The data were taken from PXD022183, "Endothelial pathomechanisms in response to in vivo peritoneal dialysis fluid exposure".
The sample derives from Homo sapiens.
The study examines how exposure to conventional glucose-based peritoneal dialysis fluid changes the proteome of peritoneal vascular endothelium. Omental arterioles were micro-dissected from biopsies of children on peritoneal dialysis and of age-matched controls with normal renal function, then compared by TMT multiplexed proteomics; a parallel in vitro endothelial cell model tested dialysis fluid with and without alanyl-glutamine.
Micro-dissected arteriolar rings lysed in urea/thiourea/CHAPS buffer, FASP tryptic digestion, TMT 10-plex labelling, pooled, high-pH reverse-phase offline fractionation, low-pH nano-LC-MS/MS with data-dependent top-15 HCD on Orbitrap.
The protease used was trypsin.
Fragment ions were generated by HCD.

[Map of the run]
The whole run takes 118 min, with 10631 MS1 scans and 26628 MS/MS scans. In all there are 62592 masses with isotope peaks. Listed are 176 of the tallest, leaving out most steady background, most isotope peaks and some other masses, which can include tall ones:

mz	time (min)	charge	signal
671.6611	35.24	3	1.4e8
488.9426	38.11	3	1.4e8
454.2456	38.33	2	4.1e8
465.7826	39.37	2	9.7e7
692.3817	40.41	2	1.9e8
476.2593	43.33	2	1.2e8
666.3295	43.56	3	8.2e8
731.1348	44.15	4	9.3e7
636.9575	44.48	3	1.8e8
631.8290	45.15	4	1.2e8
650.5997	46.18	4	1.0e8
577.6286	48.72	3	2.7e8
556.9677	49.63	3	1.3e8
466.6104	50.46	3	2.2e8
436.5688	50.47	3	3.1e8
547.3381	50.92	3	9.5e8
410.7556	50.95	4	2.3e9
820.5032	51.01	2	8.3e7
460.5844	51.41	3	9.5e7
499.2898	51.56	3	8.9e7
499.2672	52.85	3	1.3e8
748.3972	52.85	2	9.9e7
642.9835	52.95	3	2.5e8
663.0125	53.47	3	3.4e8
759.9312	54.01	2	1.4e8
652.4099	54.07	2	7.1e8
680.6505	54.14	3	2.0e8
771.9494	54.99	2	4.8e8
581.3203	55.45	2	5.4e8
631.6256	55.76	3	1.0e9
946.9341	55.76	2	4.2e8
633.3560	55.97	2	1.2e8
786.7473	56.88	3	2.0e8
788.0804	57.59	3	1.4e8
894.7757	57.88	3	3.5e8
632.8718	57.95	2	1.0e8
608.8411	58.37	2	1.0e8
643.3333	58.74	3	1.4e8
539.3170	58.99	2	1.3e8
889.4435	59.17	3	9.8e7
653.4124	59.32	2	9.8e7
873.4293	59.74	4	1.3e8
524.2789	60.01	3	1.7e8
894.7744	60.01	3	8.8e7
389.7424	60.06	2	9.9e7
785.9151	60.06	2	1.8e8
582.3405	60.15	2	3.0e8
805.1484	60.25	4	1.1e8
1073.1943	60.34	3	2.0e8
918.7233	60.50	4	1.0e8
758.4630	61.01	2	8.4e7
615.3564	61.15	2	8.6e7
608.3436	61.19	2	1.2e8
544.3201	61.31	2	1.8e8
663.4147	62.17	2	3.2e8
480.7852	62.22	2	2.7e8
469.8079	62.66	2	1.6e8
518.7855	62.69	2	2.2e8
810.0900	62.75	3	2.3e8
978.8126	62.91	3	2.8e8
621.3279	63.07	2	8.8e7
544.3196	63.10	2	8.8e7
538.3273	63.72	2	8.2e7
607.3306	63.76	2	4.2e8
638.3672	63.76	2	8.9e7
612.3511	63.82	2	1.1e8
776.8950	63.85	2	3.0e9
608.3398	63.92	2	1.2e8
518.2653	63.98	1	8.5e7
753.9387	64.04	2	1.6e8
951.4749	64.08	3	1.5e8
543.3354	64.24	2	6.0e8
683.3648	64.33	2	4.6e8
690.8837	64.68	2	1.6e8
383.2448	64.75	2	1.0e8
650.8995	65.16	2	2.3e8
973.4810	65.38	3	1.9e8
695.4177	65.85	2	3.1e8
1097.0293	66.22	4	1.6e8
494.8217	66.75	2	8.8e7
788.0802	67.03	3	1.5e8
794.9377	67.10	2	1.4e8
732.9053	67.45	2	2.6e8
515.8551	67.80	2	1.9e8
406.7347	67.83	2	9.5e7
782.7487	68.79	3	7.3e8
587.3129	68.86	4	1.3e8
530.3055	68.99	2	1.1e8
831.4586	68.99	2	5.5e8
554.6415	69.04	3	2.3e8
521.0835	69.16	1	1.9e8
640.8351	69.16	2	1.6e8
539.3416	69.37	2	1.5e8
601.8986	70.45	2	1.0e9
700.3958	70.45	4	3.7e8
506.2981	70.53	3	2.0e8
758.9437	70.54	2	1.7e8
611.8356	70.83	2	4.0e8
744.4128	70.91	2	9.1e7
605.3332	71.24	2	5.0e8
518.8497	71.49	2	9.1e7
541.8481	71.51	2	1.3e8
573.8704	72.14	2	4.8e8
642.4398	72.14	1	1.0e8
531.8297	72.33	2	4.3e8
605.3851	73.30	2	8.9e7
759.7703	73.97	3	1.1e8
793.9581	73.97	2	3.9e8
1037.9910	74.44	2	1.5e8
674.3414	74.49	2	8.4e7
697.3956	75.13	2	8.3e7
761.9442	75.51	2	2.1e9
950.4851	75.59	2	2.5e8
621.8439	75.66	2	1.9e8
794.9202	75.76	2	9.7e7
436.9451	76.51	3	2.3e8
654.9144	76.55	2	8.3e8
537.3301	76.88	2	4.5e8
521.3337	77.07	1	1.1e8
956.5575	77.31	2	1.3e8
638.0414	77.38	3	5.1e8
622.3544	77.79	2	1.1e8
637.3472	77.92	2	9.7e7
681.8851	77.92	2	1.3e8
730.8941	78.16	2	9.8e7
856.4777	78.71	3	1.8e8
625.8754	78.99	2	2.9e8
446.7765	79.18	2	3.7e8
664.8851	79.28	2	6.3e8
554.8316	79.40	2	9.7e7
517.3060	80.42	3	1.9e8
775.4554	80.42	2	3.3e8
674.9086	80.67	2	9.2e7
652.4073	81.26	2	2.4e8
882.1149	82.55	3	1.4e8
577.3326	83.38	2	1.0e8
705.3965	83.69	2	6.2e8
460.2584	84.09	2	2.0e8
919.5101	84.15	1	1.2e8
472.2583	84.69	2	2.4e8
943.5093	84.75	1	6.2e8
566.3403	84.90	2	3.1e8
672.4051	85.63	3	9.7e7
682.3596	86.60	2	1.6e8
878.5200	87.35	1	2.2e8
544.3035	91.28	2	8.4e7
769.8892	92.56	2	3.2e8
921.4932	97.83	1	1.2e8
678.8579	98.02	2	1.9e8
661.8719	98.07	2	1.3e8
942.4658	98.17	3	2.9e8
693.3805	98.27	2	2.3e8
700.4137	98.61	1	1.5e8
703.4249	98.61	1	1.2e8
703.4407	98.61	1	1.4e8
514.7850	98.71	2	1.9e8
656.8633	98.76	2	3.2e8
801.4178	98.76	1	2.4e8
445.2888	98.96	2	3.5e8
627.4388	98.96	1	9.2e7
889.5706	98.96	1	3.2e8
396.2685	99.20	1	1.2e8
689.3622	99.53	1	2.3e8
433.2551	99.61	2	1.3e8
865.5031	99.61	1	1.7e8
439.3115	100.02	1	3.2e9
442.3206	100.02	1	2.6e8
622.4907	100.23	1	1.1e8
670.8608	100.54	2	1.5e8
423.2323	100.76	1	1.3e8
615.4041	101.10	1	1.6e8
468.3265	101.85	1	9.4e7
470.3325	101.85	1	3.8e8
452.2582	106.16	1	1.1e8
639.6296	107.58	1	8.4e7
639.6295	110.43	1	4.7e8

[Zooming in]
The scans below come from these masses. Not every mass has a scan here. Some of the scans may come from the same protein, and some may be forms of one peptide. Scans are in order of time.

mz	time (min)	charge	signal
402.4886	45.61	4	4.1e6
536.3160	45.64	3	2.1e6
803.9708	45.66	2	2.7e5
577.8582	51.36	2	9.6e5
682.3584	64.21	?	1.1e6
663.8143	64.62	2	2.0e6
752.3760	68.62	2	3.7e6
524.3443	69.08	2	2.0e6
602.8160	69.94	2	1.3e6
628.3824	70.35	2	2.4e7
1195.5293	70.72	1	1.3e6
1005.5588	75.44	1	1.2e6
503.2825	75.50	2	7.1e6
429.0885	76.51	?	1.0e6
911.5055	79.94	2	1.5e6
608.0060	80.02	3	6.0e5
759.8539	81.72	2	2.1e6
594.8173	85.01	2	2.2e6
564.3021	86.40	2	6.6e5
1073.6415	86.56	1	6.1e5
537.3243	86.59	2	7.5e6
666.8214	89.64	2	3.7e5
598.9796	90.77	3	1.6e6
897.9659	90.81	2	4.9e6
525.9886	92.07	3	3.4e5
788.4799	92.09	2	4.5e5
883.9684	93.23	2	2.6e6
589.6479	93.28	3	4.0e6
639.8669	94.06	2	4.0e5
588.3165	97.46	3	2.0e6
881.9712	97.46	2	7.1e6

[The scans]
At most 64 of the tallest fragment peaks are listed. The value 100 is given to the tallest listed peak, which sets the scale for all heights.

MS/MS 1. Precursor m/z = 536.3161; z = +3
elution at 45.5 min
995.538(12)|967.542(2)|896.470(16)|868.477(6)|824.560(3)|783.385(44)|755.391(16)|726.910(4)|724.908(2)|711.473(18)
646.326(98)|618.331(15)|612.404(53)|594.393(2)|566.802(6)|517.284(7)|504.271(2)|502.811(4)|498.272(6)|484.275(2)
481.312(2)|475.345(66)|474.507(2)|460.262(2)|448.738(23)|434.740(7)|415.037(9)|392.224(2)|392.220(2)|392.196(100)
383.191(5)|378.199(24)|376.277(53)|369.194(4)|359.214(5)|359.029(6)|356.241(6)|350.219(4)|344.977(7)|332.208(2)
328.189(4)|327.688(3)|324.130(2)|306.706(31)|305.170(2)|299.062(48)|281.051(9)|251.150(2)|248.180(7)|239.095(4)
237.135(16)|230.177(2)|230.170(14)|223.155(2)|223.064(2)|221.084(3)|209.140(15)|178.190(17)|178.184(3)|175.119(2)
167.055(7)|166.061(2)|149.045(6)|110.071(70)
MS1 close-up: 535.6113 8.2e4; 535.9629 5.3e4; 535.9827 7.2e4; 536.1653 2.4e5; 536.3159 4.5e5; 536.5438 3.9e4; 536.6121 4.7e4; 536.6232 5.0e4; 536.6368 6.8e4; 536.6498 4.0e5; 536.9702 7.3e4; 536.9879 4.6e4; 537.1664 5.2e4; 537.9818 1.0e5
What each peak is: y1 = 376.277, y2 = 475.345, y3 = 612.404, y3 2+ = 306.706, y4 = 711.473, y4 2+ = 356.241, y5 = 824.560, y6 2+ = 481.312, b1 = 359.214, b2 = 460.262, b3 = 517.284, b4 = 646.326, b5 = 783.385, b5 2+ = 392.196, b6 = 896.470, b6 2+ = 448.738, b7 = 995.538, b7 2+ = 498.272, b8 2+ = 566.802, y3-H2O = 594.393, b5-H2O 2+ = 383.191, a4 = 618.331, a5 = 755.391, a6 = 868.477, a7 = 967.542, int(VH-CO) = 209.140, int(HL-CO) = 223.155, int(VH) = 237.135, int(HL) = 251.150, int(GEH) = 324.130, int(HLV) = 350.219, H immonium = 110.071, intact tag = 230.170
Suggested sequence: [TMT6plex]-ETGEHLVHVK[TMT6plex] 0.99
From: Filamin-A (FLNA, P21333)

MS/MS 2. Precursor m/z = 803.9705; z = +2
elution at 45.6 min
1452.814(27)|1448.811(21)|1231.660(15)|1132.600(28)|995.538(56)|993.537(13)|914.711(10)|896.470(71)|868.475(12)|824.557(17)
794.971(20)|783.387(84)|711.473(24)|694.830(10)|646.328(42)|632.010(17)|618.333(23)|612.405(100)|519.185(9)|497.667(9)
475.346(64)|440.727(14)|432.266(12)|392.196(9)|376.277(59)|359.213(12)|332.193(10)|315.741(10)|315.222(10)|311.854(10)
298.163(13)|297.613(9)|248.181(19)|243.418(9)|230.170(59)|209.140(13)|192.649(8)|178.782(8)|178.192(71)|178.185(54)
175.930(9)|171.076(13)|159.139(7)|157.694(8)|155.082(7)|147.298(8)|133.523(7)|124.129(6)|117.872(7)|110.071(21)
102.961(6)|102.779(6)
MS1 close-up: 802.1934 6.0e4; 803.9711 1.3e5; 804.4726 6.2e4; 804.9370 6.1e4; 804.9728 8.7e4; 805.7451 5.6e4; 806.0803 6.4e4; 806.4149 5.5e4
The same neutral mass as scan 1, in a different charge state and at about the same time. Recurring here: that scan's b5 2+, b6, b7, y1, y2, y3, y4 and y5.
What each peak is: y1 = 376.277, y2 = 475.346, y3 = 612.405, y4 = 711.473, y5 = 824.557, b1 = 359.213, b4 = 646.328, b5 = 783.387, b5 2+ = 392.196, b6 = 896.470, b7 = 995.538, b8 = 1132.600, b9 = 1231.660, a2 = 432.266, a4 = 618.333, a6 = 868.475, parent-H2O 2+ = 794.971, H immonium = 110.071, intact tag = 230.170
Suggested sequence: [TMT6plex]-ETGEHLVHVK[TMT6plex] 0.99
From: Filamin-A (FLNA, P21333)

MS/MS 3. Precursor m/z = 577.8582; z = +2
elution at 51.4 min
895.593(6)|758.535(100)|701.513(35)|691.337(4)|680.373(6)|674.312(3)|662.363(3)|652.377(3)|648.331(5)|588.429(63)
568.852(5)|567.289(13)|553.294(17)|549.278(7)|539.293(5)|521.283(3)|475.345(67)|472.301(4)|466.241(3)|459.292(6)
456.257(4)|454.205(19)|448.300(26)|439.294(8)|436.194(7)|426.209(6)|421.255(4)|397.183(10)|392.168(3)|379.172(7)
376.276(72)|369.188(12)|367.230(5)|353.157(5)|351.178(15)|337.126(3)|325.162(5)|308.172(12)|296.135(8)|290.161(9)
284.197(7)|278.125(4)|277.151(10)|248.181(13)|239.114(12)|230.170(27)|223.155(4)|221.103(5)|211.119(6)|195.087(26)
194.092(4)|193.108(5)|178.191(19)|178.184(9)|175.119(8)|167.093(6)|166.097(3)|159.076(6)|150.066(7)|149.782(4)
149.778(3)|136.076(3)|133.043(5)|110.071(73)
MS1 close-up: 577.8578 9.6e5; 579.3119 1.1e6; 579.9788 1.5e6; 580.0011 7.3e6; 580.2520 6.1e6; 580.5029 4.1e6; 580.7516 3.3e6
What each peak is: y1 = 376.276, y2 = 475.345, y3 = 588.429, y4 = 701.513, y5 = 758.535, y6 = 895.593, y6 2+ = 448.300, b2 = 159.076, b4 = 397.183, b5 = 454.205, b6 = 567.289, b7 = 680.373, b4-H2O = 379.172, b5-H2O = 436.194, b6-H2O = 549.278, b7-H2O = 662.363, a4 = 369.188, a5 = 426.209, a6 = 539.293, a7 = 652.377, parent-H2O 2+ = 568.852, int(HG-CO) = 167.093, int(HG) = 195.087, int(TH-CO) = 211.119, int(TH-H2O) = 221.103, int(TH) = 239.114, int(GTH-H2O) = 278.125, int(GLL) = 284.197, int(GTH) = 296.135, int(HGL) = 308.172, int(GTHG) = 353.157, int(HGLL) = 421.255, H immonium = 110.071, intact tag = 230.170
Suggested sequence: TGTHGLLVK[TMT6plex] 0.99
From: Alpha-2-macroglobulin (A2M, P01023)

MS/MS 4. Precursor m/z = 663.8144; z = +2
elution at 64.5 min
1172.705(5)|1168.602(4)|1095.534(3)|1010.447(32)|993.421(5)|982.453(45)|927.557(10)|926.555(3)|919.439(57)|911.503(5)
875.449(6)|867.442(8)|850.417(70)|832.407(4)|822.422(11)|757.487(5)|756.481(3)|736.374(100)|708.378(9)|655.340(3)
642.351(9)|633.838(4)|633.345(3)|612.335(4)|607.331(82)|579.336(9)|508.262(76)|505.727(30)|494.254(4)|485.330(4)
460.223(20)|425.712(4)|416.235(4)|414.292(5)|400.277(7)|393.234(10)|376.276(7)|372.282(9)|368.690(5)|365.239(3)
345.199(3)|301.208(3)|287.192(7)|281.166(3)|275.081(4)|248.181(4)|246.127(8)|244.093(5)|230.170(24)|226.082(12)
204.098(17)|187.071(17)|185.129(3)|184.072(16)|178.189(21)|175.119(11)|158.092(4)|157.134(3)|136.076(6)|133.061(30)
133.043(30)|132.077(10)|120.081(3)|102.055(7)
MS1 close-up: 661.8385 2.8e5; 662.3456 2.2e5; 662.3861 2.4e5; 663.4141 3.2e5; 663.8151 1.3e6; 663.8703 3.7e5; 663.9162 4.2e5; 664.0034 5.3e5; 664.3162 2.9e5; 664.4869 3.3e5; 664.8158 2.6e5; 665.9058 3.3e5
What each peak is: y1 = 133.061, y2 = 204.098, b1 = 393.234, b2 = 508.262, b3 = 607.331, b4 = 736.374, b5 = 850.417, b6 = 1010.447, y2-NH3 = 187.071, b5-H2O = 832.407, b6-NH3 = 993.421, a1 = 365.239, a3 = 579.336, a4 = 708.378, a5 = 822.422, a6 = 982.453, int(LA-CO) = 157.134, int(LA) = 185.129, int(EN-H2O) = 226.082, int(EN) = 244.093, int(NC[Carbamidomethyl]) = 275.081, E immonium = 102.055, C(cam) immonium = 133.043, Y immonium = 136.076, intact tag = 230.170
Suggested sequence: [TMT6plex]-YDVENC[Carbamidomethyl]LAN 0.99
From: Alpha-2-macroglobulin (A2M, P01023)

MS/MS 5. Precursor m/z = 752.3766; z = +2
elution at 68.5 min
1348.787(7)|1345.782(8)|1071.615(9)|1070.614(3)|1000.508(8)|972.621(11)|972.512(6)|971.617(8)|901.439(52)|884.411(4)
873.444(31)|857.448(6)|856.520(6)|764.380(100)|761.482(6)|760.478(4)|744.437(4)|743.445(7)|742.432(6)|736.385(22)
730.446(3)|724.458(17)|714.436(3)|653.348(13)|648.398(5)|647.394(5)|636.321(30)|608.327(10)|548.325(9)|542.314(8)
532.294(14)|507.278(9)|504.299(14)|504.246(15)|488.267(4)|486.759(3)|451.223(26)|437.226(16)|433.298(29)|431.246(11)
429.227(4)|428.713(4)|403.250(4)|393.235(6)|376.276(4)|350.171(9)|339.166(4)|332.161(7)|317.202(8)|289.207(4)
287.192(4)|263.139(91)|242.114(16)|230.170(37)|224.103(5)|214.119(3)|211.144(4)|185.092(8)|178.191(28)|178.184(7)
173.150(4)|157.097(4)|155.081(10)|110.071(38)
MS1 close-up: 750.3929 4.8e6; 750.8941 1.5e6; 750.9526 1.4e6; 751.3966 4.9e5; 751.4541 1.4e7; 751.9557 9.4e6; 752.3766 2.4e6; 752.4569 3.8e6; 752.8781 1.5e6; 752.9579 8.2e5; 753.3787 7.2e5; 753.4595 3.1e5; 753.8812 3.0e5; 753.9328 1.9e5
What each peak is: y2 = 263.139, y3 = 350.171, y5 = 504.246, b1 = 393.235, b2 = 507.278, b3 = 636.321, b4 = 764.380, b5 = 901.439, b5 2+ = 451.223, b6 = 1000.508, y3-H2O = 332.161, b5-NH3 = 884.411, a3 = 608.327, a4 = 736.385, a5 = 873.444, a6 = 972.512, int(PG) = 155.081, int(SP-CO) = 157.097, int(SP) = 185.092, int(PGS-H2O) = 224.103, int(PGS) = 242.114, int(PGSP) = 339.166, H immonium = 110.071, intact tag = 230.170
Suggested sequence: [TMT6plex]-YNEQHVPGSPF 0.99
From: Filamin-A (FLNA, P21333)

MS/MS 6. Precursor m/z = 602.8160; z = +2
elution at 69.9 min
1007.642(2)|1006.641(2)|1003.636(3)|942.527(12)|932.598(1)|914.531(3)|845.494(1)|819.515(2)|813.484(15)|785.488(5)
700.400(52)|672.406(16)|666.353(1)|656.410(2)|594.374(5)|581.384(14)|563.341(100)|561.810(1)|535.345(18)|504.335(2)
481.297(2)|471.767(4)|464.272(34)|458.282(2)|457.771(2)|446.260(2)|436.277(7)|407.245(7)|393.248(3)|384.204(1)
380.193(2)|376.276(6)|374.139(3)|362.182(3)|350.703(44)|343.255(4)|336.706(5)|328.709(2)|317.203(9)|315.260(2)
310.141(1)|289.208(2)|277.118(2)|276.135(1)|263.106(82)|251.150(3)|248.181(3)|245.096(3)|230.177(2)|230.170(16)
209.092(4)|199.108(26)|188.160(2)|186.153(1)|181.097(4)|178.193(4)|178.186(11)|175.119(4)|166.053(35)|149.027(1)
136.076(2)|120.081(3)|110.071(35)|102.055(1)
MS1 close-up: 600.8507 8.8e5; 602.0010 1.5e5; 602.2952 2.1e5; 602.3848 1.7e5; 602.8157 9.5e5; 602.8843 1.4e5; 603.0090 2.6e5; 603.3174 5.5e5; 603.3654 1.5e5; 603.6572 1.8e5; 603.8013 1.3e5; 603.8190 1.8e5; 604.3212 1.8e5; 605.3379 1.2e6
What each peak is: y1 = 166.053, y2 = 263.106, b1 = 317.203, b2 = 464.272, b3 = 563.341, b4 = 700.400, b4 2+ = 350.703, b5 = 813.484, b5 2+ = 407.245, b6 = 942.527, b6 2+ = 471.767, y2-CH4SO = 199.108, y2-H2O = 245.096, y3-H2O = 374.139, y6-H2O 2+ = 362.182, b2-H2O = 446.260, a1 = 289.208, a2 = 436.277, a3 = 535.345, a4 = 672.406, a5 = 785.488, a6 = 914.531, int(HL) = 251.150, int(HLE) = 380.193, int(FVH) = 384.204, E immonium = 102.055, H immonium = 110.071, F immonium = 120.081, intact tag = 230.170
Suggested sequence: [TMT6plex]-SFVHLEPM[Oxidation] 0.98
From: Alpha-2-macroglobulin (A2M, P01023)

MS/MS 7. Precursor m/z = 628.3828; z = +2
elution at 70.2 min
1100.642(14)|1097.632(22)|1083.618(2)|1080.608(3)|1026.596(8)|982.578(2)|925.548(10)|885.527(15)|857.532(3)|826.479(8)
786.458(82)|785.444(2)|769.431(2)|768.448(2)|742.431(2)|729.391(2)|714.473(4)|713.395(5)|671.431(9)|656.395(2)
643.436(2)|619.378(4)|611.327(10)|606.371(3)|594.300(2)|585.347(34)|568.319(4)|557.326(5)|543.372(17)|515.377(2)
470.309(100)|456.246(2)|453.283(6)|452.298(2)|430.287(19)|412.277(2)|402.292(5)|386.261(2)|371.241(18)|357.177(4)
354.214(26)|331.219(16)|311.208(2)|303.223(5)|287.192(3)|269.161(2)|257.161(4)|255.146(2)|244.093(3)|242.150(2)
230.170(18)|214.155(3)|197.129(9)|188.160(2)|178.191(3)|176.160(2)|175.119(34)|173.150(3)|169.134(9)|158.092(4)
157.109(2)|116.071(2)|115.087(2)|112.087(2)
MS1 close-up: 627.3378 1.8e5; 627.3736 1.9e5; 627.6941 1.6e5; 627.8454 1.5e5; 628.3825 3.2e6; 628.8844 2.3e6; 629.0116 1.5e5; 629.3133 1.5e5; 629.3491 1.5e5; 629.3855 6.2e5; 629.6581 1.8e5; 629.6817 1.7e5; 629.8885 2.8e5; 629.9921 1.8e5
What each peak is: y1 = 175.119, y3 = 371.241, y4 = 470.309, y6 = 713.395, y7 = 826.479, y8 = 925.548, b1 = 331.219, b2 = 430.287, b3 = 543.372, b4 = 671.431, b5 = 786.458, b6 = 885.527, b7 = 982.578, y1-H2O = 157.109, y1-NH3 = 158.092, y2-NH3 = 257.161, y3-NH3 = 354.214, y4-H2O = 452.298, y4-NH3 = 453.283, b2-H2O = 412.277, b5-H2O = 768.448, b5-NH3 = 769.431, a1 = 303.223, a2 = 402.292, a3 = 515.377, a4 = 643.436, a6 = 857.532, parent-H2O 2+ = 619.378, int(VP-CO) = 169.134, int(VP) = 197.129, int(LQ-CO) = 214.155, int(LQ) = 242.150, int(QD) = 244.093, int(LQD) = 357.177, int(VLQD) = 456.246, R-NH3 immonium = 112.087, intact tag = 230.170
Suggested sequence: [TMT6plex]-TVLQDVPVR 0.99
From: Alpha-2-macroglobulin (A2M, P01023)

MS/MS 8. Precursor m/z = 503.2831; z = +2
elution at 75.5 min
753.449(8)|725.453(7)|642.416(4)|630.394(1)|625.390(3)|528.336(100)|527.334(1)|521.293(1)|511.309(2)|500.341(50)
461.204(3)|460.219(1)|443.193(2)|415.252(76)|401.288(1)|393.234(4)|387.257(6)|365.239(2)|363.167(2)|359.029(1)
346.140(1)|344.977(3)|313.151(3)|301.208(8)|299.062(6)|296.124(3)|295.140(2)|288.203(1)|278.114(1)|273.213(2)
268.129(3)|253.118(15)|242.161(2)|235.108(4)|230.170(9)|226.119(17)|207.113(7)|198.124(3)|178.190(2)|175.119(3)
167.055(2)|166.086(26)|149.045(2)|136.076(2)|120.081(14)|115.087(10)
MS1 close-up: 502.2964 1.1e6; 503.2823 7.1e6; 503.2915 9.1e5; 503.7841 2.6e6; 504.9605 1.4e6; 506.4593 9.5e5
What each peak is: y1 = 166.086, y2 = 253.118, b1 = 301.208, b2 = 415.252, b3 = 528.336, b4 = 625.390, b5 = 753.449, y2-H2O = 235.108, y3-H2O = 363.167, y4-H2O = 460.219, y4-NH3 = 461.204, b3-NH3 = 511.309, a1 = 273.213, a2 = 387.257, a3 = 500.341, a5 = 725.453, int(PQ-CO) = 198.124, int(PQ) = 226.119, int(PQS-H2O) = 295.140, int(PQS) = 313.151, F immonium = 120.081, intact tag = 230.170
Suggested sequence: [TMT6plex]-ANLPQSF 0.99
From: Filamin-A (FLNA, P21333)

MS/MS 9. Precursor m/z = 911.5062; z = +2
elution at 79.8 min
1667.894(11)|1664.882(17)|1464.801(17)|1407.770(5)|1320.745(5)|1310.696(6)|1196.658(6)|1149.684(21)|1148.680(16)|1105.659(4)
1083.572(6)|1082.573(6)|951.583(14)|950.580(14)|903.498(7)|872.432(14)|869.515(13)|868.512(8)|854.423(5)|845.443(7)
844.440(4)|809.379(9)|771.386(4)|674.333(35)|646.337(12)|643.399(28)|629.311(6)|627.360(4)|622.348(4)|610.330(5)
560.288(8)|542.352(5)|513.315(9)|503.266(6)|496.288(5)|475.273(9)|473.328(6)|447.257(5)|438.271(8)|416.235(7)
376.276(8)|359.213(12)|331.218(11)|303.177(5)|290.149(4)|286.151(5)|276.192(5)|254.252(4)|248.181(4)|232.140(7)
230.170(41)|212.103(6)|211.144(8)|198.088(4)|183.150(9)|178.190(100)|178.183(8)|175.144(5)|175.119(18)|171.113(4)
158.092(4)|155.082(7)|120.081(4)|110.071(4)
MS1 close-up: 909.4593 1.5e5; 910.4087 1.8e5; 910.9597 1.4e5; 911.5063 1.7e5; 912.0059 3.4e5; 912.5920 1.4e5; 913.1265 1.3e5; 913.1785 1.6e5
What each peak is: y1 = 175.119, y2 = 232.140, y3 = 303.177, y5 = 513.315, y6 = 627.360, y9 = 950.580, y11 = 1148.680, b1 = 359.213, b2 = 416.235, b3 = 503.266, b4 = 560.288, b5 = 674.333, b6 = 771.386, b7 = 872.432, b9 = 1082.573, y1-NH3 = 158.092, y3-NH3 = 286.151, y5-NH3 = 496.288, y6-NH3 = 610.330, b7-H2O = 854.423, a1 = 331.218, a3 = 475.273, a5 = 646.337, a7 = 844.440, int(PLIN) = 438.271, intact tag = 230.170, y9 isotope = 951.583, b9 isotope = 1083.572, y11 isotope = 1149.684
Suggested sequence: [TMT6plex]-EGSGNPTPLINPLAGR 0.99
From: CCR4-NOT transcription complex subunit 2 (CNOT2, Q9NZN8)

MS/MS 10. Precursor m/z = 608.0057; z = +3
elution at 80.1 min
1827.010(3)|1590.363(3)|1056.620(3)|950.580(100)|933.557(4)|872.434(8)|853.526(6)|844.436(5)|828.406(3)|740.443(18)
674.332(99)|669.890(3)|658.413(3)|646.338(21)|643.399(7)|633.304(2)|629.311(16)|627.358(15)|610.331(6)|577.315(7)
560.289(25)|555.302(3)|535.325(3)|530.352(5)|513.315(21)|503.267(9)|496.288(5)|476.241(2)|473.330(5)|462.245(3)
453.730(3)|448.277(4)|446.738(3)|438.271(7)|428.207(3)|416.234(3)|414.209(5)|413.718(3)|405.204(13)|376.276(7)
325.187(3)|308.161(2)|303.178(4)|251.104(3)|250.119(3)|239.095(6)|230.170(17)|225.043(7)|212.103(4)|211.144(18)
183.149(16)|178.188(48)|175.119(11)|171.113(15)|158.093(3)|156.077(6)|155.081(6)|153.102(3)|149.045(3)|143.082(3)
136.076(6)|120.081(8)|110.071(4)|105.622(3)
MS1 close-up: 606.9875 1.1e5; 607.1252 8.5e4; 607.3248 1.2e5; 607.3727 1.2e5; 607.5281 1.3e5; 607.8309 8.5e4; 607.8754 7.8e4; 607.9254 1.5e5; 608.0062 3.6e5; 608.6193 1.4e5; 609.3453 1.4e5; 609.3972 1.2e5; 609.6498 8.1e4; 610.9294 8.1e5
The same neutral mass as scan 9, at another charge and at about the same time. Recurring here: that scan's b4, b5, b7, y1, y3, y5, y6 and y9.
What each peak is: y1 = 175.119, y3 = 303.178, y5 = 513.315, y6 = 627.358, y7 = 740.443, y8 = 853.526, y9 = 950.580, b2 = 416.234, b3 = 503.267, b4 = 560.289, b5 = 674.332, b7 = 872.434, y1-NH3 = 158.093, y5-NH3 = 496.288, y6-NH3 = 610.331, y9-NH3 = 933.557, a5 = 646.338, a7 = 844.436, int(PL-CO) = 183.149, int(PL) = 211.144, int(NP) = 212.103, int(INP) = 325.187, int(PLIN) = 438.271, int(PLINP) = 535.325, intact tag = 230.170
Suggested sequence: [TMT6plex]-EGSGNPTPLINPLAGR 0.99
From: CCR4-NOT transcription complex subunit 2 (CNOT2, Q9NZN8)

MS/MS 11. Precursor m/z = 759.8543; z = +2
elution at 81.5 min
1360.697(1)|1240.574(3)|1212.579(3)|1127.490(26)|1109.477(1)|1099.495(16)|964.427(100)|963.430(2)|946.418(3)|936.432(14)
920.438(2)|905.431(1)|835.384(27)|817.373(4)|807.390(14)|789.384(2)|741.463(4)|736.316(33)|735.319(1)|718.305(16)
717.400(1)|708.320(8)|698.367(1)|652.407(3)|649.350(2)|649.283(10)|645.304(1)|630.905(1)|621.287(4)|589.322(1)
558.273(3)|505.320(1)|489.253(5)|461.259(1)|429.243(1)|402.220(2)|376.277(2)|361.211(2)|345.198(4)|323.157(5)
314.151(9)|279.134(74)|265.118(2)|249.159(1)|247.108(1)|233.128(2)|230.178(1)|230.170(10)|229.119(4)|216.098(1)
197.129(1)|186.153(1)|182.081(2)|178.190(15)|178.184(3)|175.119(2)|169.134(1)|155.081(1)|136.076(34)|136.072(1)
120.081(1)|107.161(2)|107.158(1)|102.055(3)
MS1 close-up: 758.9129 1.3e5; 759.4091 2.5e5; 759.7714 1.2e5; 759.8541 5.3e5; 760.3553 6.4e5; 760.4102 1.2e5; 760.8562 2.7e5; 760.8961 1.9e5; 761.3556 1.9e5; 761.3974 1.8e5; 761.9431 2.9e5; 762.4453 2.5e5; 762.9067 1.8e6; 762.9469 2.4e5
What each peak is: y1 = 182.081, y2 = 279.134, b1 = 345.198, b2 = 402.220, b3 = 489.253, b4 = 649.283, b5 = 736.316, b6 = 835.384, b7 = 964.427, b8 = 1127.490, b9 = 1240.574, b5-H2O = 718.305, b6-H2O = 817.373, b7-H2O = 946.418, b8-H2O = 1109.477, a3 = 461.259, a4 = 621.287, a5 = 708.320, a6 = 807.390, a7 = 936.432, a8 = 1099.495, a9 = 1212.579, int(VE) = 229.119, E immonium = 102.055, Y immonium = 136.076, intact tag = 230.170
Suggested sequence: [TMT6plex]-DGSC[Carbamidomethyl]SVEYIPY 0.99
From: Filamin-A (FLNA, P21333)

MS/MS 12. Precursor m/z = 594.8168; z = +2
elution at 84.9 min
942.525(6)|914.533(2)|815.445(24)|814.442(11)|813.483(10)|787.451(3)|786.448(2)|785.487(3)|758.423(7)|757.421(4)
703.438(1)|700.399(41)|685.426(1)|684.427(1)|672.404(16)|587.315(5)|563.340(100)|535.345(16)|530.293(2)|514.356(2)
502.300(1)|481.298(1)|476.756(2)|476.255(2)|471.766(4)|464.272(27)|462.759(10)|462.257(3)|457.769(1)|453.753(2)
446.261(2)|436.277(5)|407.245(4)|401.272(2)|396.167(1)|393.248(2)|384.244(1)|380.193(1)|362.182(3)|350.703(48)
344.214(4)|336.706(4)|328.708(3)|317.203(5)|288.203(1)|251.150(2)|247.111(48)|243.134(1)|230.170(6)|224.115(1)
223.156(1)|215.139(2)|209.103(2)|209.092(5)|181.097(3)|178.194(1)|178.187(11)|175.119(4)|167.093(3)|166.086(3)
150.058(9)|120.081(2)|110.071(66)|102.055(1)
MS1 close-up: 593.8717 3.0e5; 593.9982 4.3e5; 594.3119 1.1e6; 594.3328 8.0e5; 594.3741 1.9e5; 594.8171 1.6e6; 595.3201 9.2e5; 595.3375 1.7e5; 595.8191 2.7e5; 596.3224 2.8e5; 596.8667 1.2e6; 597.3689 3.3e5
Compared with scan 6, this peptide measures about 16.00 Da lighter. Recurring here: scan 6's b2, b3, b4, b4 2+, b5, b5 2+, b6 and b6 2+. Moved by the same mass: that scan's y1 to 150.058, y2 to 247.111.
What each peak is: y1 = 150.058, y2 = 247.111, b1 = 317.203, b2 = 464.272, b3 = 563.340, b4 = 700.399, b4 2+ = 350.703, b5 = 813.483, b5 2+ = 407.245, b6 = 942.525, b6 2+ = 471.766, b2-H2O = 446.261, b6-H2O 2+ = 462.759, a2 = 436.277, a3 = 535.345, a4 = 672.404, a5 = 785.487, a6 = 914.533, int(LE-CO) = 215.139, int(HL-CO) = 223.156, int(LE) = 243.134, int(HL) = 251.150, int(HLE-H2O) = 362.182, int(HLE) = 380.193, E immonium = 102.055, H immonium = 110.071, F immonium = 120.081, intact tag = 230.170
Suggested sequence: [TMT6plex]-SFVHLEPM 0.99
From: Alpha-2-macroglobulin (A2M, P01023)

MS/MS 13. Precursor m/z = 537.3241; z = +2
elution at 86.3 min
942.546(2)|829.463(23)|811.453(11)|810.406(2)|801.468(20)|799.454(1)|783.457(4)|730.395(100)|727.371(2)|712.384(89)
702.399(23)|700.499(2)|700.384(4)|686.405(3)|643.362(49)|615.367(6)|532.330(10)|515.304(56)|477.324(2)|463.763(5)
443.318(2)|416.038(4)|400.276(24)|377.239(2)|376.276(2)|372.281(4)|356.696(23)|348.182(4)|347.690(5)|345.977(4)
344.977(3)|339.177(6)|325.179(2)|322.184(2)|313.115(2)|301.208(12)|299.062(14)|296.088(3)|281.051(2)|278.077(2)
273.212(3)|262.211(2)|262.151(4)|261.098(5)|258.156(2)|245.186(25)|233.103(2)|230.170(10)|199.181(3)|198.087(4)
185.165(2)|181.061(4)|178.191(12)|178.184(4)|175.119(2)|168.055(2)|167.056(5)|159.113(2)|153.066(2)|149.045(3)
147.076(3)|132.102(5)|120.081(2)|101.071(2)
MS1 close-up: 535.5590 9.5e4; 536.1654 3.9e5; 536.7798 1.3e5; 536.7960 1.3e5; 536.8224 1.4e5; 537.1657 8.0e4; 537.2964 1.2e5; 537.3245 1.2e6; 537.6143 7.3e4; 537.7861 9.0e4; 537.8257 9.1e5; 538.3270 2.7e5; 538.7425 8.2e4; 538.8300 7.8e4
What each peak is: y1 = 132.102, y2 = 245.186, b1 = 301.208, b2 = 400.276, b3 = 515.304, b4 = 643.362, b5 = 730.395, b6 = 829.463, b7 = 942.546, b5-H2O = 712.384, b6-H2O = 811.453, a1 = 273.212, a2 = 372.281, a4 = 615.367, a5 = 702.399, a6 = 801.468, Q immonium = 101.071, intact tag = 230.170
Suggested sequence: [TMT6plex]-AVDQSVLL 0.99
From: Alpha-2-macroglobulin (A2M, P01023) (or a close relative)

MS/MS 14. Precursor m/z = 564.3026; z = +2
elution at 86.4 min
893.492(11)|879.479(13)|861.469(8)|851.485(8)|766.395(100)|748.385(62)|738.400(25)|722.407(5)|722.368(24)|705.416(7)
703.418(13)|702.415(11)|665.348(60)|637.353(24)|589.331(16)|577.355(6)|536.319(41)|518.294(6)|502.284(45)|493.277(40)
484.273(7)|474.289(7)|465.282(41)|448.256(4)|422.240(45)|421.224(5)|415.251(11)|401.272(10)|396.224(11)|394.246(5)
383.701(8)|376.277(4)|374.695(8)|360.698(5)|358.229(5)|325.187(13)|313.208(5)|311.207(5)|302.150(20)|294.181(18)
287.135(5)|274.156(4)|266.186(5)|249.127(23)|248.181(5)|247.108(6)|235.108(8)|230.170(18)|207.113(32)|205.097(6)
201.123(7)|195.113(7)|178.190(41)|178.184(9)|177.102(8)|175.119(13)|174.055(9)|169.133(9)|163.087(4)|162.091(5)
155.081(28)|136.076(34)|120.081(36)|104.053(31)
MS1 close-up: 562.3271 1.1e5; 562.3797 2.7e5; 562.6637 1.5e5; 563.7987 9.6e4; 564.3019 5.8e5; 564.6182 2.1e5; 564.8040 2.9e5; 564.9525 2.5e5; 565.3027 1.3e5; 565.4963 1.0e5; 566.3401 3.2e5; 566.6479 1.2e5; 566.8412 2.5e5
What each peak is: y2 = 249.127, b2 = 358.229, b3 = 415.251, b4 = 502.284, b5 = 665.348, b6 = 766.395, b7 = 879.479, b4-H2O = 484.273, b6-H2O = 748.385, b7-H2O = 861.469, a4 = 474.289, a5 = 637.353, a6 = 738.400, a7 = 851.485, M immonium = 104.053, Y immonium = 136.076, intact tag = 230.170
Suggested sequence: [TMT6plex]-GAGSYTIMV 0.99
From: Filamin-A (FLNA, P21333)

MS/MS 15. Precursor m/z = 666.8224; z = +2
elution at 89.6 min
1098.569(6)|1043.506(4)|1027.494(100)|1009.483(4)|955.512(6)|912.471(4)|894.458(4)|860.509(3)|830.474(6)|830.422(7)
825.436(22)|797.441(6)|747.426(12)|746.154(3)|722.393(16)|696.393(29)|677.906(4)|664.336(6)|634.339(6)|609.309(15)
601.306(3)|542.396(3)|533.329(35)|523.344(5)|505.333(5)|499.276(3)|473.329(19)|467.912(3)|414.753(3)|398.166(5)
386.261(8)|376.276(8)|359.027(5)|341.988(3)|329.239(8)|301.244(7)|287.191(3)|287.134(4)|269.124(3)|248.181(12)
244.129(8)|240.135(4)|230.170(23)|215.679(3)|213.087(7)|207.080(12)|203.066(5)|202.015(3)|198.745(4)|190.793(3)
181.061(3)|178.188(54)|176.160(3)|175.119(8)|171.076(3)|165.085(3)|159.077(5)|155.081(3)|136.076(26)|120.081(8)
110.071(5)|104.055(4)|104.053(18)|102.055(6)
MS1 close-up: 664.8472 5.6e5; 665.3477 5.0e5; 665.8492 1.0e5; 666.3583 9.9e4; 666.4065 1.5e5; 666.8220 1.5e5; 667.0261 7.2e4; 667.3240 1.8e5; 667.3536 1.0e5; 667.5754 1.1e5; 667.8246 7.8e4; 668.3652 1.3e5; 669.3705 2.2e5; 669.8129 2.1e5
What each peak is: y2 = 207.080, b1 = 329.239, b2 = 386.261, b3 = 533.329, b4 = 696.393, b5 = 825.436, b6 = 912.471, b7 = 1027.494, b6-H2O = 894.458, b7-H2O = 1009.483, a1 = 301.244, a3 = 505.333, a5 = 797.441, int(SD) = 203.066, E immonium = 102.055, M immonium = 104.053, F immonium = 120.081, Y immonium = 136.076, intact tag = 230.170
Suggested sequence: [TMT6plex]-VGFYESDVMG 0.99
From: Alpha-2-macroglobulin (A2M, P01023)

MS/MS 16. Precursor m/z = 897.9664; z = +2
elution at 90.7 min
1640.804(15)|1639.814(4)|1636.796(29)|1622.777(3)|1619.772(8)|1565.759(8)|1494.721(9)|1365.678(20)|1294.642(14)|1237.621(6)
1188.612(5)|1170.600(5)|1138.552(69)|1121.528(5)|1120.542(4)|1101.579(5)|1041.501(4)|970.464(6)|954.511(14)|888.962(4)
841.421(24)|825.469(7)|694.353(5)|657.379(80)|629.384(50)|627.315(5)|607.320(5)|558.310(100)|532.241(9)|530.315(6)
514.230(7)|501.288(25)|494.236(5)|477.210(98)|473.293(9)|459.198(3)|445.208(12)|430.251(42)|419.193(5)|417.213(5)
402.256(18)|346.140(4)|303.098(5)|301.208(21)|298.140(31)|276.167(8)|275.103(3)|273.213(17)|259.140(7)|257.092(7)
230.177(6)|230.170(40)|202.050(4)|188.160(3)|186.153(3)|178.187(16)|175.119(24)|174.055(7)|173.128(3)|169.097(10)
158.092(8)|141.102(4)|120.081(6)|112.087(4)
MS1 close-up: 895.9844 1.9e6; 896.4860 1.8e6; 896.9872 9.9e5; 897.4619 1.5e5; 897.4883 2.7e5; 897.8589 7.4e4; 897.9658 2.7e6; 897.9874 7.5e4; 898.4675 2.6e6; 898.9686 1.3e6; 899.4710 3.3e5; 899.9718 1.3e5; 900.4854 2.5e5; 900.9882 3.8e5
What each peak is: y1 = 175.119, y2 = 276.167, y3 = 494.236, y4 = 607.320, y5 = 694.353, y6 = 841.421, y7 = 970.464, y8 = 1041.501, y9 = 1138.552, y10 = 1237.621, y11 = 1294.642, y12 = 1365.678, y13 = 1494.721, b1 = 301.208, b2 = 430.251, b3 = 501.288, b4 = 558.310, b5 = 657.379, b7 = 825.469, b8 = 954.511, b9 = 1101.579, b10 = 1188.612, y1-NH3 = 158.092, y2-NH3 = 259.140, y3-NH3 = 477.210, y9-H2O = 1120.542, y9-NH3 = 1121.528, b10-H2O = 1170.600, a1 = 273.213, a2 = 402.256, a3 = 473.293, a4 = 530.315, a5 = 629.384, parent-H2O 2+ = 888.962, int(PA-CO) = 141.102, int(PA) = 169.097, int(PAE) = 298.140, int(SIW[Dioxidation]) = 419.193, int(PAEF) = 445.208, int(PAEFS) = 532.241, R-NH3 immonium = 112.087, F immonium = 120.081, intact tag = 230.170
Suggested sequence: [TMT6plex]-AEAGVPAEFSIW[Dioxidation]TR 0.90
From: Filamin-A (FLNA, P21333)

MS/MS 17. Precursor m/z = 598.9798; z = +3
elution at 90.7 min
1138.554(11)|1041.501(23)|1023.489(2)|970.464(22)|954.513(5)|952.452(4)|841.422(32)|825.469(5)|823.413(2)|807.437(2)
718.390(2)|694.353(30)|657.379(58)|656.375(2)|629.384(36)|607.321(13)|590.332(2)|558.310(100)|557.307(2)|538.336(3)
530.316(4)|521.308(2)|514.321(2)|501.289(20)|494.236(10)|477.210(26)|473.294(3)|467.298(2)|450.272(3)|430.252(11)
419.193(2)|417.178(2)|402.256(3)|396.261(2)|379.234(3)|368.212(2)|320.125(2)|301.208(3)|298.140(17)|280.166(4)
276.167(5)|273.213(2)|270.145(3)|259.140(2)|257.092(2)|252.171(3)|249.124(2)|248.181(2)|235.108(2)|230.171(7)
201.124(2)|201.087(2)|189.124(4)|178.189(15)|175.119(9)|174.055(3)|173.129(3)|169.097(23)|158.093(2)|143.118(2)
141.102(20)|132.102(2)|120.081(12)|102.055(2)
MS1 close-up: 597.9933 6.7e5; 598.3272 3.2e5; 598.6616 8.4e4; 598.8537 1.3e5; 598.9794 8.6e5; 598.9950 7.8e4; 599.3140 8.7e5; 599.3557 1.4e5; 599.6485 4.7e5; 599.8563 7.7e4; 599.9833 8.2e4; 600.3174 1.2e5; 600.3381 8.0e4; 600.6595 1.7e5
The same neutral mass as scan 16, in a different charge state and at about the same time. The peaks in common include that scan's y2, y3, y4, y5, y6, y7, y8 and y9.
What each peak is: y1 = 175.119, y2 = 276.167, y3 = 494.236, y4 = 607.321, y5 = 694.353, y6 = 841.422, y7 = 970.464, y8 = 1041.501, y9 = 1138.554, b1 = 301.208, b2 = 430.252, b3 = 501.289, b4 = 558.310, b5 = 657.379, b7 = 825.469, b8 = 954.513, y1-NH3 = 158.093, y2-NH3 = 259.140, y3-NH3 = 477.210, y6-H2O = 823.413, y7-H2O = 952.452, y8-H2O = 1023.489, a1 = 273.213, a2 = 402.256, a3 = 473.294, a4 = 530.316, a5 = 629.384, int(PA-CO) = 141.102, int(PA) = 169.097, int(SI-CO) = 173.129, int(EA) = 201.087, int(SI) = 201.124, int(FS) = 235.108, int(PAE) = 298.140, int(W[Dioxidation]T) = 320.125, int(SIW[Dioxidation]) = 419.193, E immonium = 102.055, F immonium = 120.081, intact tag = 230.171
Suggested sequence: [TMT6plex]-AEAGVPAEFSIW[Dioxidation]TR 0.90
From: Filamin-A (FLNA, P21333)

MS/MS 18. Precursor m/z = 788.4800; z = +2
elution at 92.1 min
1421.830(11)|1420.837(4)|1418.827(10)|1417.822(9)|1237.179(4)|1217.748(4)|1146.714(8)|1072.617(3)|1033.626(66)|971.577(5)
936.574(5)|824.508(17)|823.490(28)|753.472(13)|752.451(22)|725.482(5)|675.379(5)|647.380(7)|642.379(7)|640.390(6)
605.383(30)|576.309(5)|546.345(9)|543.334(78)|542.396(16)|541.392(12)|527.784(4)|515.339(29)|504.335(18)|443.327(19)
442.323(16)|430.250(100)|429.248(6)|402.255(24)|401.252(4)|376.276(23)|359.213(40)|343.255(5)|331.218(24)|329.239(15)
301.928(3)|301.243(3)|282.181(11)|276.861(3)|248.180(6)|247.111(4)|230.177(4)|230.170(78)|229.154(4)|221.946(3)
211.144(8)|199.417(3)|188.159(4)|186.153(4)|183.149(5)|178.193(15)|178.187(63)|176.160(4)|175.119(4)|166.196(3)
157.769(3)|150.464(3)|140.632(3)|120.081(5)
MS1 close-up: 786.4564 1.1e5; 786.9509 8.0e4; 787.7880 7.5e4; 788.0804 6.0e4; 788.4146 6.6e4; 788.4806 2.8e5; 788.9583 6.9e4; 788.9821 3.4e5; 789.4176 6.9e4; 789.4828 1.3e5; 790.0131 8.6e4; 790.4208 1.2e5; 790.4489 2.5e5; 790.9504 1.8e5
What each peak is: y1 = 376.276, y2 = 504.335, y3 = 605.383, y4 = 752.451, y5 = 823.490, y6 = 936.574, y7 = 1033.626, y8 = 1146.714, y9 = 1217.748, b1 = 359.213, b2 = 430.250, b3 = 543.334, b4 = 640.390, b5 = 753.472, b6 = 824.508, b7 = 971.577, b8 = 1072.617, a1 = 331.218, a2 = 402.255, a3 = 515.339, a5 = 725.482, int(LP-CO) = 183.149, int(LP) = 211.144, int(ALP) = 282.181, int(PLAF) = 429.248, F immonium = 120.081, intact tag = 230.170
Suggested sequence: [TMT6plex]-EALPLAFTQK[TMT6plex] 0.99
From: Immunoglobulin alpha-2 heavy chain (P0DOX2) (or a close relative)

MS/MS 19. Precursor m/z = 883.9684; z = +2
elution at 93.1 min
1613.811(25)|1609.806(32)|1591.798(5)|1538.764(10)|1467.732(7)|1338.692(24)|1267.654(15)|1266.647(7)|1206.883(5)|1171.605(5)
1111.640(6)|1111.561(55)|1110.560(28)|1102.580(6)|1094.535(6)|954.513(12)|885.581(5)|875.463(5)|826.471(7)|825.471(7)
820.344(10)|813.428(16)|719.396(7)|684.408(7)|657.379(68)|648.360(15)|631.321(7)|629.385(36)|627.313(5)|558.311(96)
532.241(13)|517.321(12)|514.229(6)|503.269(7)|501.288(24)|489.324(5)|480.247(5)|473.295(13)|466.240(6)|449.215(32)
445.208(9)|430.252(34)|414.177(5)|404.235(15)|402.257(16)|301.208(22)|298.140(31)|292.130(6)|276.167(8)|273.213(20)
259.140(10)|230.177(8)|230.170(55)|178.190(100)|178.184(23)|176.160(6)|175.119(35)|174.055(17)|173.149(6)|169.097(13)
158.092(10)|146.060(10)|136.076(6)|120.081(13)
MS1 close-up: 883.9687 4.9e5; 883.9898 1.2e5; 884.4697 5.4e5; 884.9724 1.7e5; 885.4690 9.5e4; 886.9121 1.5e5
Relative to scan 17, this peptide measures about 28.00 Da lighter. Shared peaks include that scan's b2, b3, b4, b5, b7, b8, y1 and y2. Shifted by that mass: that scan's y3 to 466.240, y6 to 813.428, y9 to 1110.560.
What each peak is: y1 = 175.119, y2 = 276.167, y3 = 466.240, y6 = 813.428, y9 = 1110.560, y11 = 1266.647, b1 = 301.208, b2 = 430.252, b3 = 501.288, b4 = 558.311, b5 = 657.379, b7 = 825.471, b8 = 954.513, y1-NH3 = 158.092, y2-NH3 = 259.140, y3-NH3 = 449.215, a1 = 273.213, a2 = 402.257, a3 = 473.295, a5 = 629.385, parent-NH3 2+ = 875.463, int(PA) = 169.097, int(W[Trp->Kynurenin]T) = 292.130, int(PAE) = 298.140, int(PAEF) = 445.208, int(PAEFS) = 532.241, F immonium = 120.081, intact tag = 230.170, b7 isotope = 826.471
Suggested sequence: [TMT6plex]-AEAGVPAEFSIW[Trp->Kynurenin]TR 0.90
From: Filamin-A (FLNA, P21333)

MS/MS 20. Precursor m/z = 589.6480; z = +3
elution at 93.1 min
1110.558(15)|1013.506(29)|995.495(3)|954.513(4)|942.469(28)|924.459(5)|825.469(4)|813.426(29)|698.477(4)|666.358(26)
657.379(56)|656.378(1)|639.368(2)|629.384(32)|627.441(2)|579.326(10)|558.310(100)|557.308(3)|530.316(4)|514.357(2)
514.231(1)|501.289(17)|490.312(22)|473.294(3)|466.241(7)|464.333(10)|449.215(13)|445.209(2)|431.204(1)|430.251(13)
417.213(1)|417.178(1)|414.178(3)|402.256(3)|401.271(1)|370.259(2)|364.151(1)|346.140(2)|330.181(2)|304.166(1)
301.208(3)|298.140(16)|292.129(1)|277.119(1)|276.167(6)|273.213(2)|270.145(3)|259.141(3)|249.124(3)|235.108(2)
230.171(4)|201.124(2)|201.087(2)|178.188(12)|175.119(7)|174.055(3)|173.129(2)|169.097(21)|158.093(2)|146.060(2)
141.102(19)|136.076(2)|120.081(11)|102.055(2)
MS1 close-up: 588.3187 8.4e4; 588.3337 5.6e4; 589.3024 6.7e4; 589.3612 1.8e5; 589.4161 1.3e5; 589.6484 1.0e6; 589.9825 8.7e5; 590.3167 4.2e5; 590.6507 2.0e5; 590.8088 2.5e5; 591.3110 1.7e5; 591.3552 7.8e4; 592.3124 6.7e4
The same neutral mass as scan 19, at another charge and at about the same time. Shared peaks include scan 19's b5, b7, b8, y1, y2, y3, y6 and y9.
What each peak is: y1 = 175.119, y2 = 276.167, y3 = 466.241, y4 = 579.326, y5 = 666.358, y6 = 813.426, y7 = 942.469, y8 = 1013.506, y9 = 1110.558, b1 = 301.208, b2 = 430.251, b3 = 501.289, b4 = 558.310, b5 = 657.379, b7 = 825.469, b8 = 954.513, y1-NH3 = 158.093, y2-NH3 = 259.141, y3-NH3 = 449.215, y7-H2O = 924.459, y8-H2O = 995.495, b5-H2O = 639.368, a1 = 273.213, a2 = 402.256, a3 = 473.294, a4 = 530.316, a5 = 629.384, int(PA-CO) = 141.102, int(PA) = 169.097, int(SI-CO) = 173.129, int(EA) = 201.087, int(SI) = 201.124, int(FS) = 235.108, int(EF-CO) = 249.124, int(EF) = 277.119, int(W[Trp->Kynurenin]T) = 292.129, int(PAE) = 298.140, int(IW[Trp->Kynurenin]) = 304.166, int(EFS-H2O) = 346.140, int(EFS) = 364.151, int(PAEF) = 445.209, E immonium = 102.055, F immonium = 120.081, intact tag = 230.171
Suggested sequence: [TMT6plex]-AEAGVPAEFSIW[Trp->Kynurenin]TR 0.90
From: Filamin-A (FLNA, P21333)

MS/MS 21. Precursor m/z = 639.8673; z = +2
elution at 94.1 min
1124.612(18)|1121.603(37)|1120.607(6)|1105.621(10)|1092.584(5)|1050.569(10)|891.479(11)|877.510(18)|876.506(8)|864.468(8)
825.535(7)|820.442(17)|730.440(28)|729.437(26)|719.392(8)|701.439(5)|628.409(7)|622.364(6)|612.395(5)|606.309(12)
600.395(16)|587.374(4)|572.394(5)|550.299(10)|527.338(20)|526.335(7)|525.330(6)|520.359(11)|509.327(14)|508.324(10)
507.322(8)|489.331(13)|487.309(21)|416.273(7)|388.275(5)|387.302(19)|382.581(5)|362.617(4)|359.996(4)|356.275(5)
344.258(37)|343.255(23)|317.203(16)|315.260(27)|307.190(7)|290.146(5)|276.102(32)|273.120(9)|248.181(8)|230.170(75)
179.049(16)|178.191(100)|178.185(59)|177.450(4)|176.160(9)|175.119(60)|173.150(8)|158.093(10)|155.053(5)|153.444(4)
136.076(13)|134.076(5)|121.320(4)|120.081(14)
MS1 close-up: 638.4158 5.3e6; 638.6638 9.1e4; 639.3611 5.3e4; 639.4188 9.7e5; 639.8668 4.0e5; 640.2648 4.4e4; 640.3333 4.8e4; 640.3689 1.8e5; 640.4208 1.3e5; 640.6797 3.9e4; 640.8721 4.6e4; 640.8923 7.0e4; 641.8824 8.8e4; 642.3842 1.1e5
What each peak is: y1 = 175.119, y2 = 290.146, y4 = 550.299, b1 = 317.203, b2 = 416.273, b3 = 487.309, b4 = 600.395, b5 = 729.437, b6 = 876.506, y1-NH3 = 158.093, y2-NH3 = 273.120, a2 = 388.275, a5 = 701.439, F immonium = 120.081, intact tag = 230.170
Suggested sequence: [TMT6plex]-SVALEFLDR 0.99
From: Filamin-A (FLNA, P21333) (or a close relative)

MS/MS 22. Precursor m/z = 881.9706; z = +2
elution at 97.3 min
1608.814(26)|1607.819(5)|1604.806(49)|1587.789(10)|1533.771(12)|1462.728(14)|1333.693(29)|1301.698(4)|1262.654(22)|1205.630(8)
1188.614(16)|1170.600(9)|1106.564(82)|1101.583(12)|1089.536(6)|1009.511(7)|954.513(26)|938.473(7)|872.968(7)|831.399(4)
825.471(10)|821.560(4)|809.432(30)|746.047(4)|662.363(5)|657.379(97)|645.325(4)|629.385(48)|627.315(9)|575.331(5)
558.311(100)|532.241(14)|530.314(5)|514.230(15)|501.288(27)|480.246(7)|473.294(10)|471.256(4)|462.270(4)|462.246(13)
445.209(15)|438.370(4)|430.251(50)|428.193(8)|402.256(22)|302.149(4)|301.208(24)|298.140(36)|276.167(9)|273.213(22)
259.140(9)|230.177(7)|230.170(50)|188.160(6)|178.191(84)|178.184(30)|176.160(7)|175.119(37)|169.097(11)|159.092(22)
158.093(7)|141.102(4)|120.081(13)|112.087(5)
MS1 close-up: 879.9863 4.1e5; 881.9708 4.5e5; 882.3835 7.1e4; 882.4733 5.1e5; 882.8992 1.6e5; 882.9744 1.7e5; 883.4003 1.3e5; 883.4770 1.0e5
Relative to scan 20, this peptide measures about 4.00 Da lighter. Shared peaks include that scan's b2, b3, b4, b5, b7, b8, y1 and y2. Moved by the same mass: scan 20's y3 to 462.246, y4 to 575.331, y5 to 662.363, y6 to 809.432, y7 to 938.473.
What each peak is: y1 = 175.119, y2 = 276.167, y3 = 462.246, y4 = 575.331, y5 = 662.363, y6 = 809.432, y7 = 938.473, y8 = 1009.511, y9 = 1106.564, y10 = 1205.630, y11 = 1262.654, y12 = 1333.693, y13 = 1462.728, b1 = 301.208, b2 = 430.251, b3 = 501.288, b4 = 558.311, b5 = 657.379, b7 = 825.471, b8 = 954.513, b9 = 1101.583, b10 = 1188.614, b11 = 1301.698, y1-NH3 = 158.093, y2-NH3 = 259.140, y9-NH3 = 1089.536, b10-H2O = 1170.600, a1 = 273.213, a2 = 402.256, a3 = 473.294, a4 = 530.314, a5 = 629.385, parent-H2O 2+ = 872.968, int(PA-CO) = 141.102, int(PA) = 169.097, int(PAE) = 298.140, int(PAEF) = 445.209, int(PAEFS) = 532.241, int(PAEFSI) = 645.325, R-NH3 immonium = 112.087, F immonium = 120.081, W immonium = 159.092, intact tag = 230.170
Suggested sequence: [TMT6plex]-AEAGVPAEFSIWTR 0.99
From: Filamin-A (FLNA, P21333)

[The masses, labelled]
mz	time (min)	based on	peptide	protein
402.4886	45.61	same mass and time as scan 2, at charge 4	[TMT6plex]-ETGEHLVHVK[TMT6plex]	FLNA
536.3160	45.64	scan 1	[TMT6plex]-ETGEHLVHVK[TMT6plex]	FLNA
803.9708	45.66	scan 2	[TMT6plex]-ETGEHLVHVK[TMT6plex]	FLNA
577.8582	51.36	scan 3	TGTHGLLVK[TMT6plex]	A2M
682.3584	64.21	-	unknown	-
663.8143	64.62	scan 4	[TMT6plex]-YDVENC[Carbamidomethyl]LAN	A2M
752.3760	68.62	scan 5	[TMT6plex]-YNEQHVPGSPF	FLNA
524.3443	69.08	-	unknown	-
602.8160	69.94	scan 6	[TMT6plex]-SFVHLEPM[Oxidation]	A2M
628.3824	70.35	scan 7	[TMT6plex]-TVLQDVPVR	A2M
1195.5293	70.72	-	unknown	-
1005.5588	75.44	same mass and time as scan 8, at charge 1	[TMT6plex]-ANLPQSF	FLNA
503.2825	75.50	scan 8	[TMT6plex]-ANLPQSF	FLNA
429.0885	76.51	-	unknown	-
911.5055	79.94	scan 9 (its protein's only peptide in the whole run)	[TMT6plex]-EGSGNPTPLINPLAGR	CNOT2 (rests on one peptide)
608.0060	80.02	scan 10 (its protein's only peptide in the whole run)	[TMT6plex]-EGSGNPTPLINPLAGR	CNOT2 (rests on one peptide)
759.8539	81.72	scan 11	[TMT6plex]-DGSC[Carbamidomethyl]SVEYIPY	FLNA
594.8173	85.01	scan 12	[TMT6plex]-SFVHLEPM	A2M
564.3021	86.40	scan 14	[TMT6plex]-GAGSYTIMV	FLNA
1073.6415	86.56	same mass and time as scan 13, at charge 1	[TMT6plex]-AVDQSVLL	A2M (or a close relative)
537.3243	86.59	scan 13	[TMT6plex]-AVDQSVLL	A2M (or a close relative)
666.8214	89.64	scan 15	[TMT6plex]-VGFYESDVMG	A2M
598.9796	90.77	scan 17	[TMT6plex]-AEAGVPAEFSIW[Dioxidation]TR	FLNA
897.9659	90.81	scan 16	[TMT6plex]-AEAGVPAEFSIW[Dioxidation]TR	FLNA
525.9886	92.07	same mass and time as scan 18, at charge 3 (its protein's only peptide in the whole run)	[TMT6plex]-EALPLAFTQK[TMT6plex]	Immunoglobulin alpha-2 heavy chain (P0DOX2) (or a close relative) (rests on one peptide)
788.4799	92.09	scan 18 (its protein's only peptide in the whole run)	[TMT6plex]-EALPLAFTQK[TMT6plex]	Immunoglobulin alpha-2 heavy chain (P0DOX2) (or a close relative) (rests on one peptide)
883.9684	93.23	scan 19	[TMT6plex]-AEAGVPAEFSIW[Trp->Kynurenin]TR	FLNA
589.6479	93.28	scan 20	[TMT6plex]-AEAGVPAEFSIW[Trp->Kynurenin]TR	FLNA
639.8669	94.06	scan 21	[TMT6plex]-SVALEFLDR	FLNA (or a close relative)
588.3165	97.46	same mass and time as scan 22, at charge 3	[TMT6plex]-AEAGVPAEFSIWTR	FLNA
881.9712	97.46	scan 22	[TMT6plex]-AEAGVPAEFSIWTR	FLNA

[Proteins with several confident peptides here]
- Scans 1, 2, 5, 8, 11, 14, 16, 17, 19, 20, 21 and 22: 7 peptides of Filamin-A (FLNA, P21333). These scans cover residues 108-116, 842-850, 1407-1417, 1465-1471, 1938-1948, 2015-2024 and 2251-2264 of its 2647 residues. 1 of the peptides could also come from a close relative.
- Scans 3, 4, 6, 7, 12, 13 and 15: 6 peptides of Alpha-2-macroglobulin (A2M, P01023). These scans cover residues 457-464, 508-516, 558-566, 599-606, 705-714 and 1432-1440 of its 1474 residues. 1 of the peptides could also come from a close relative.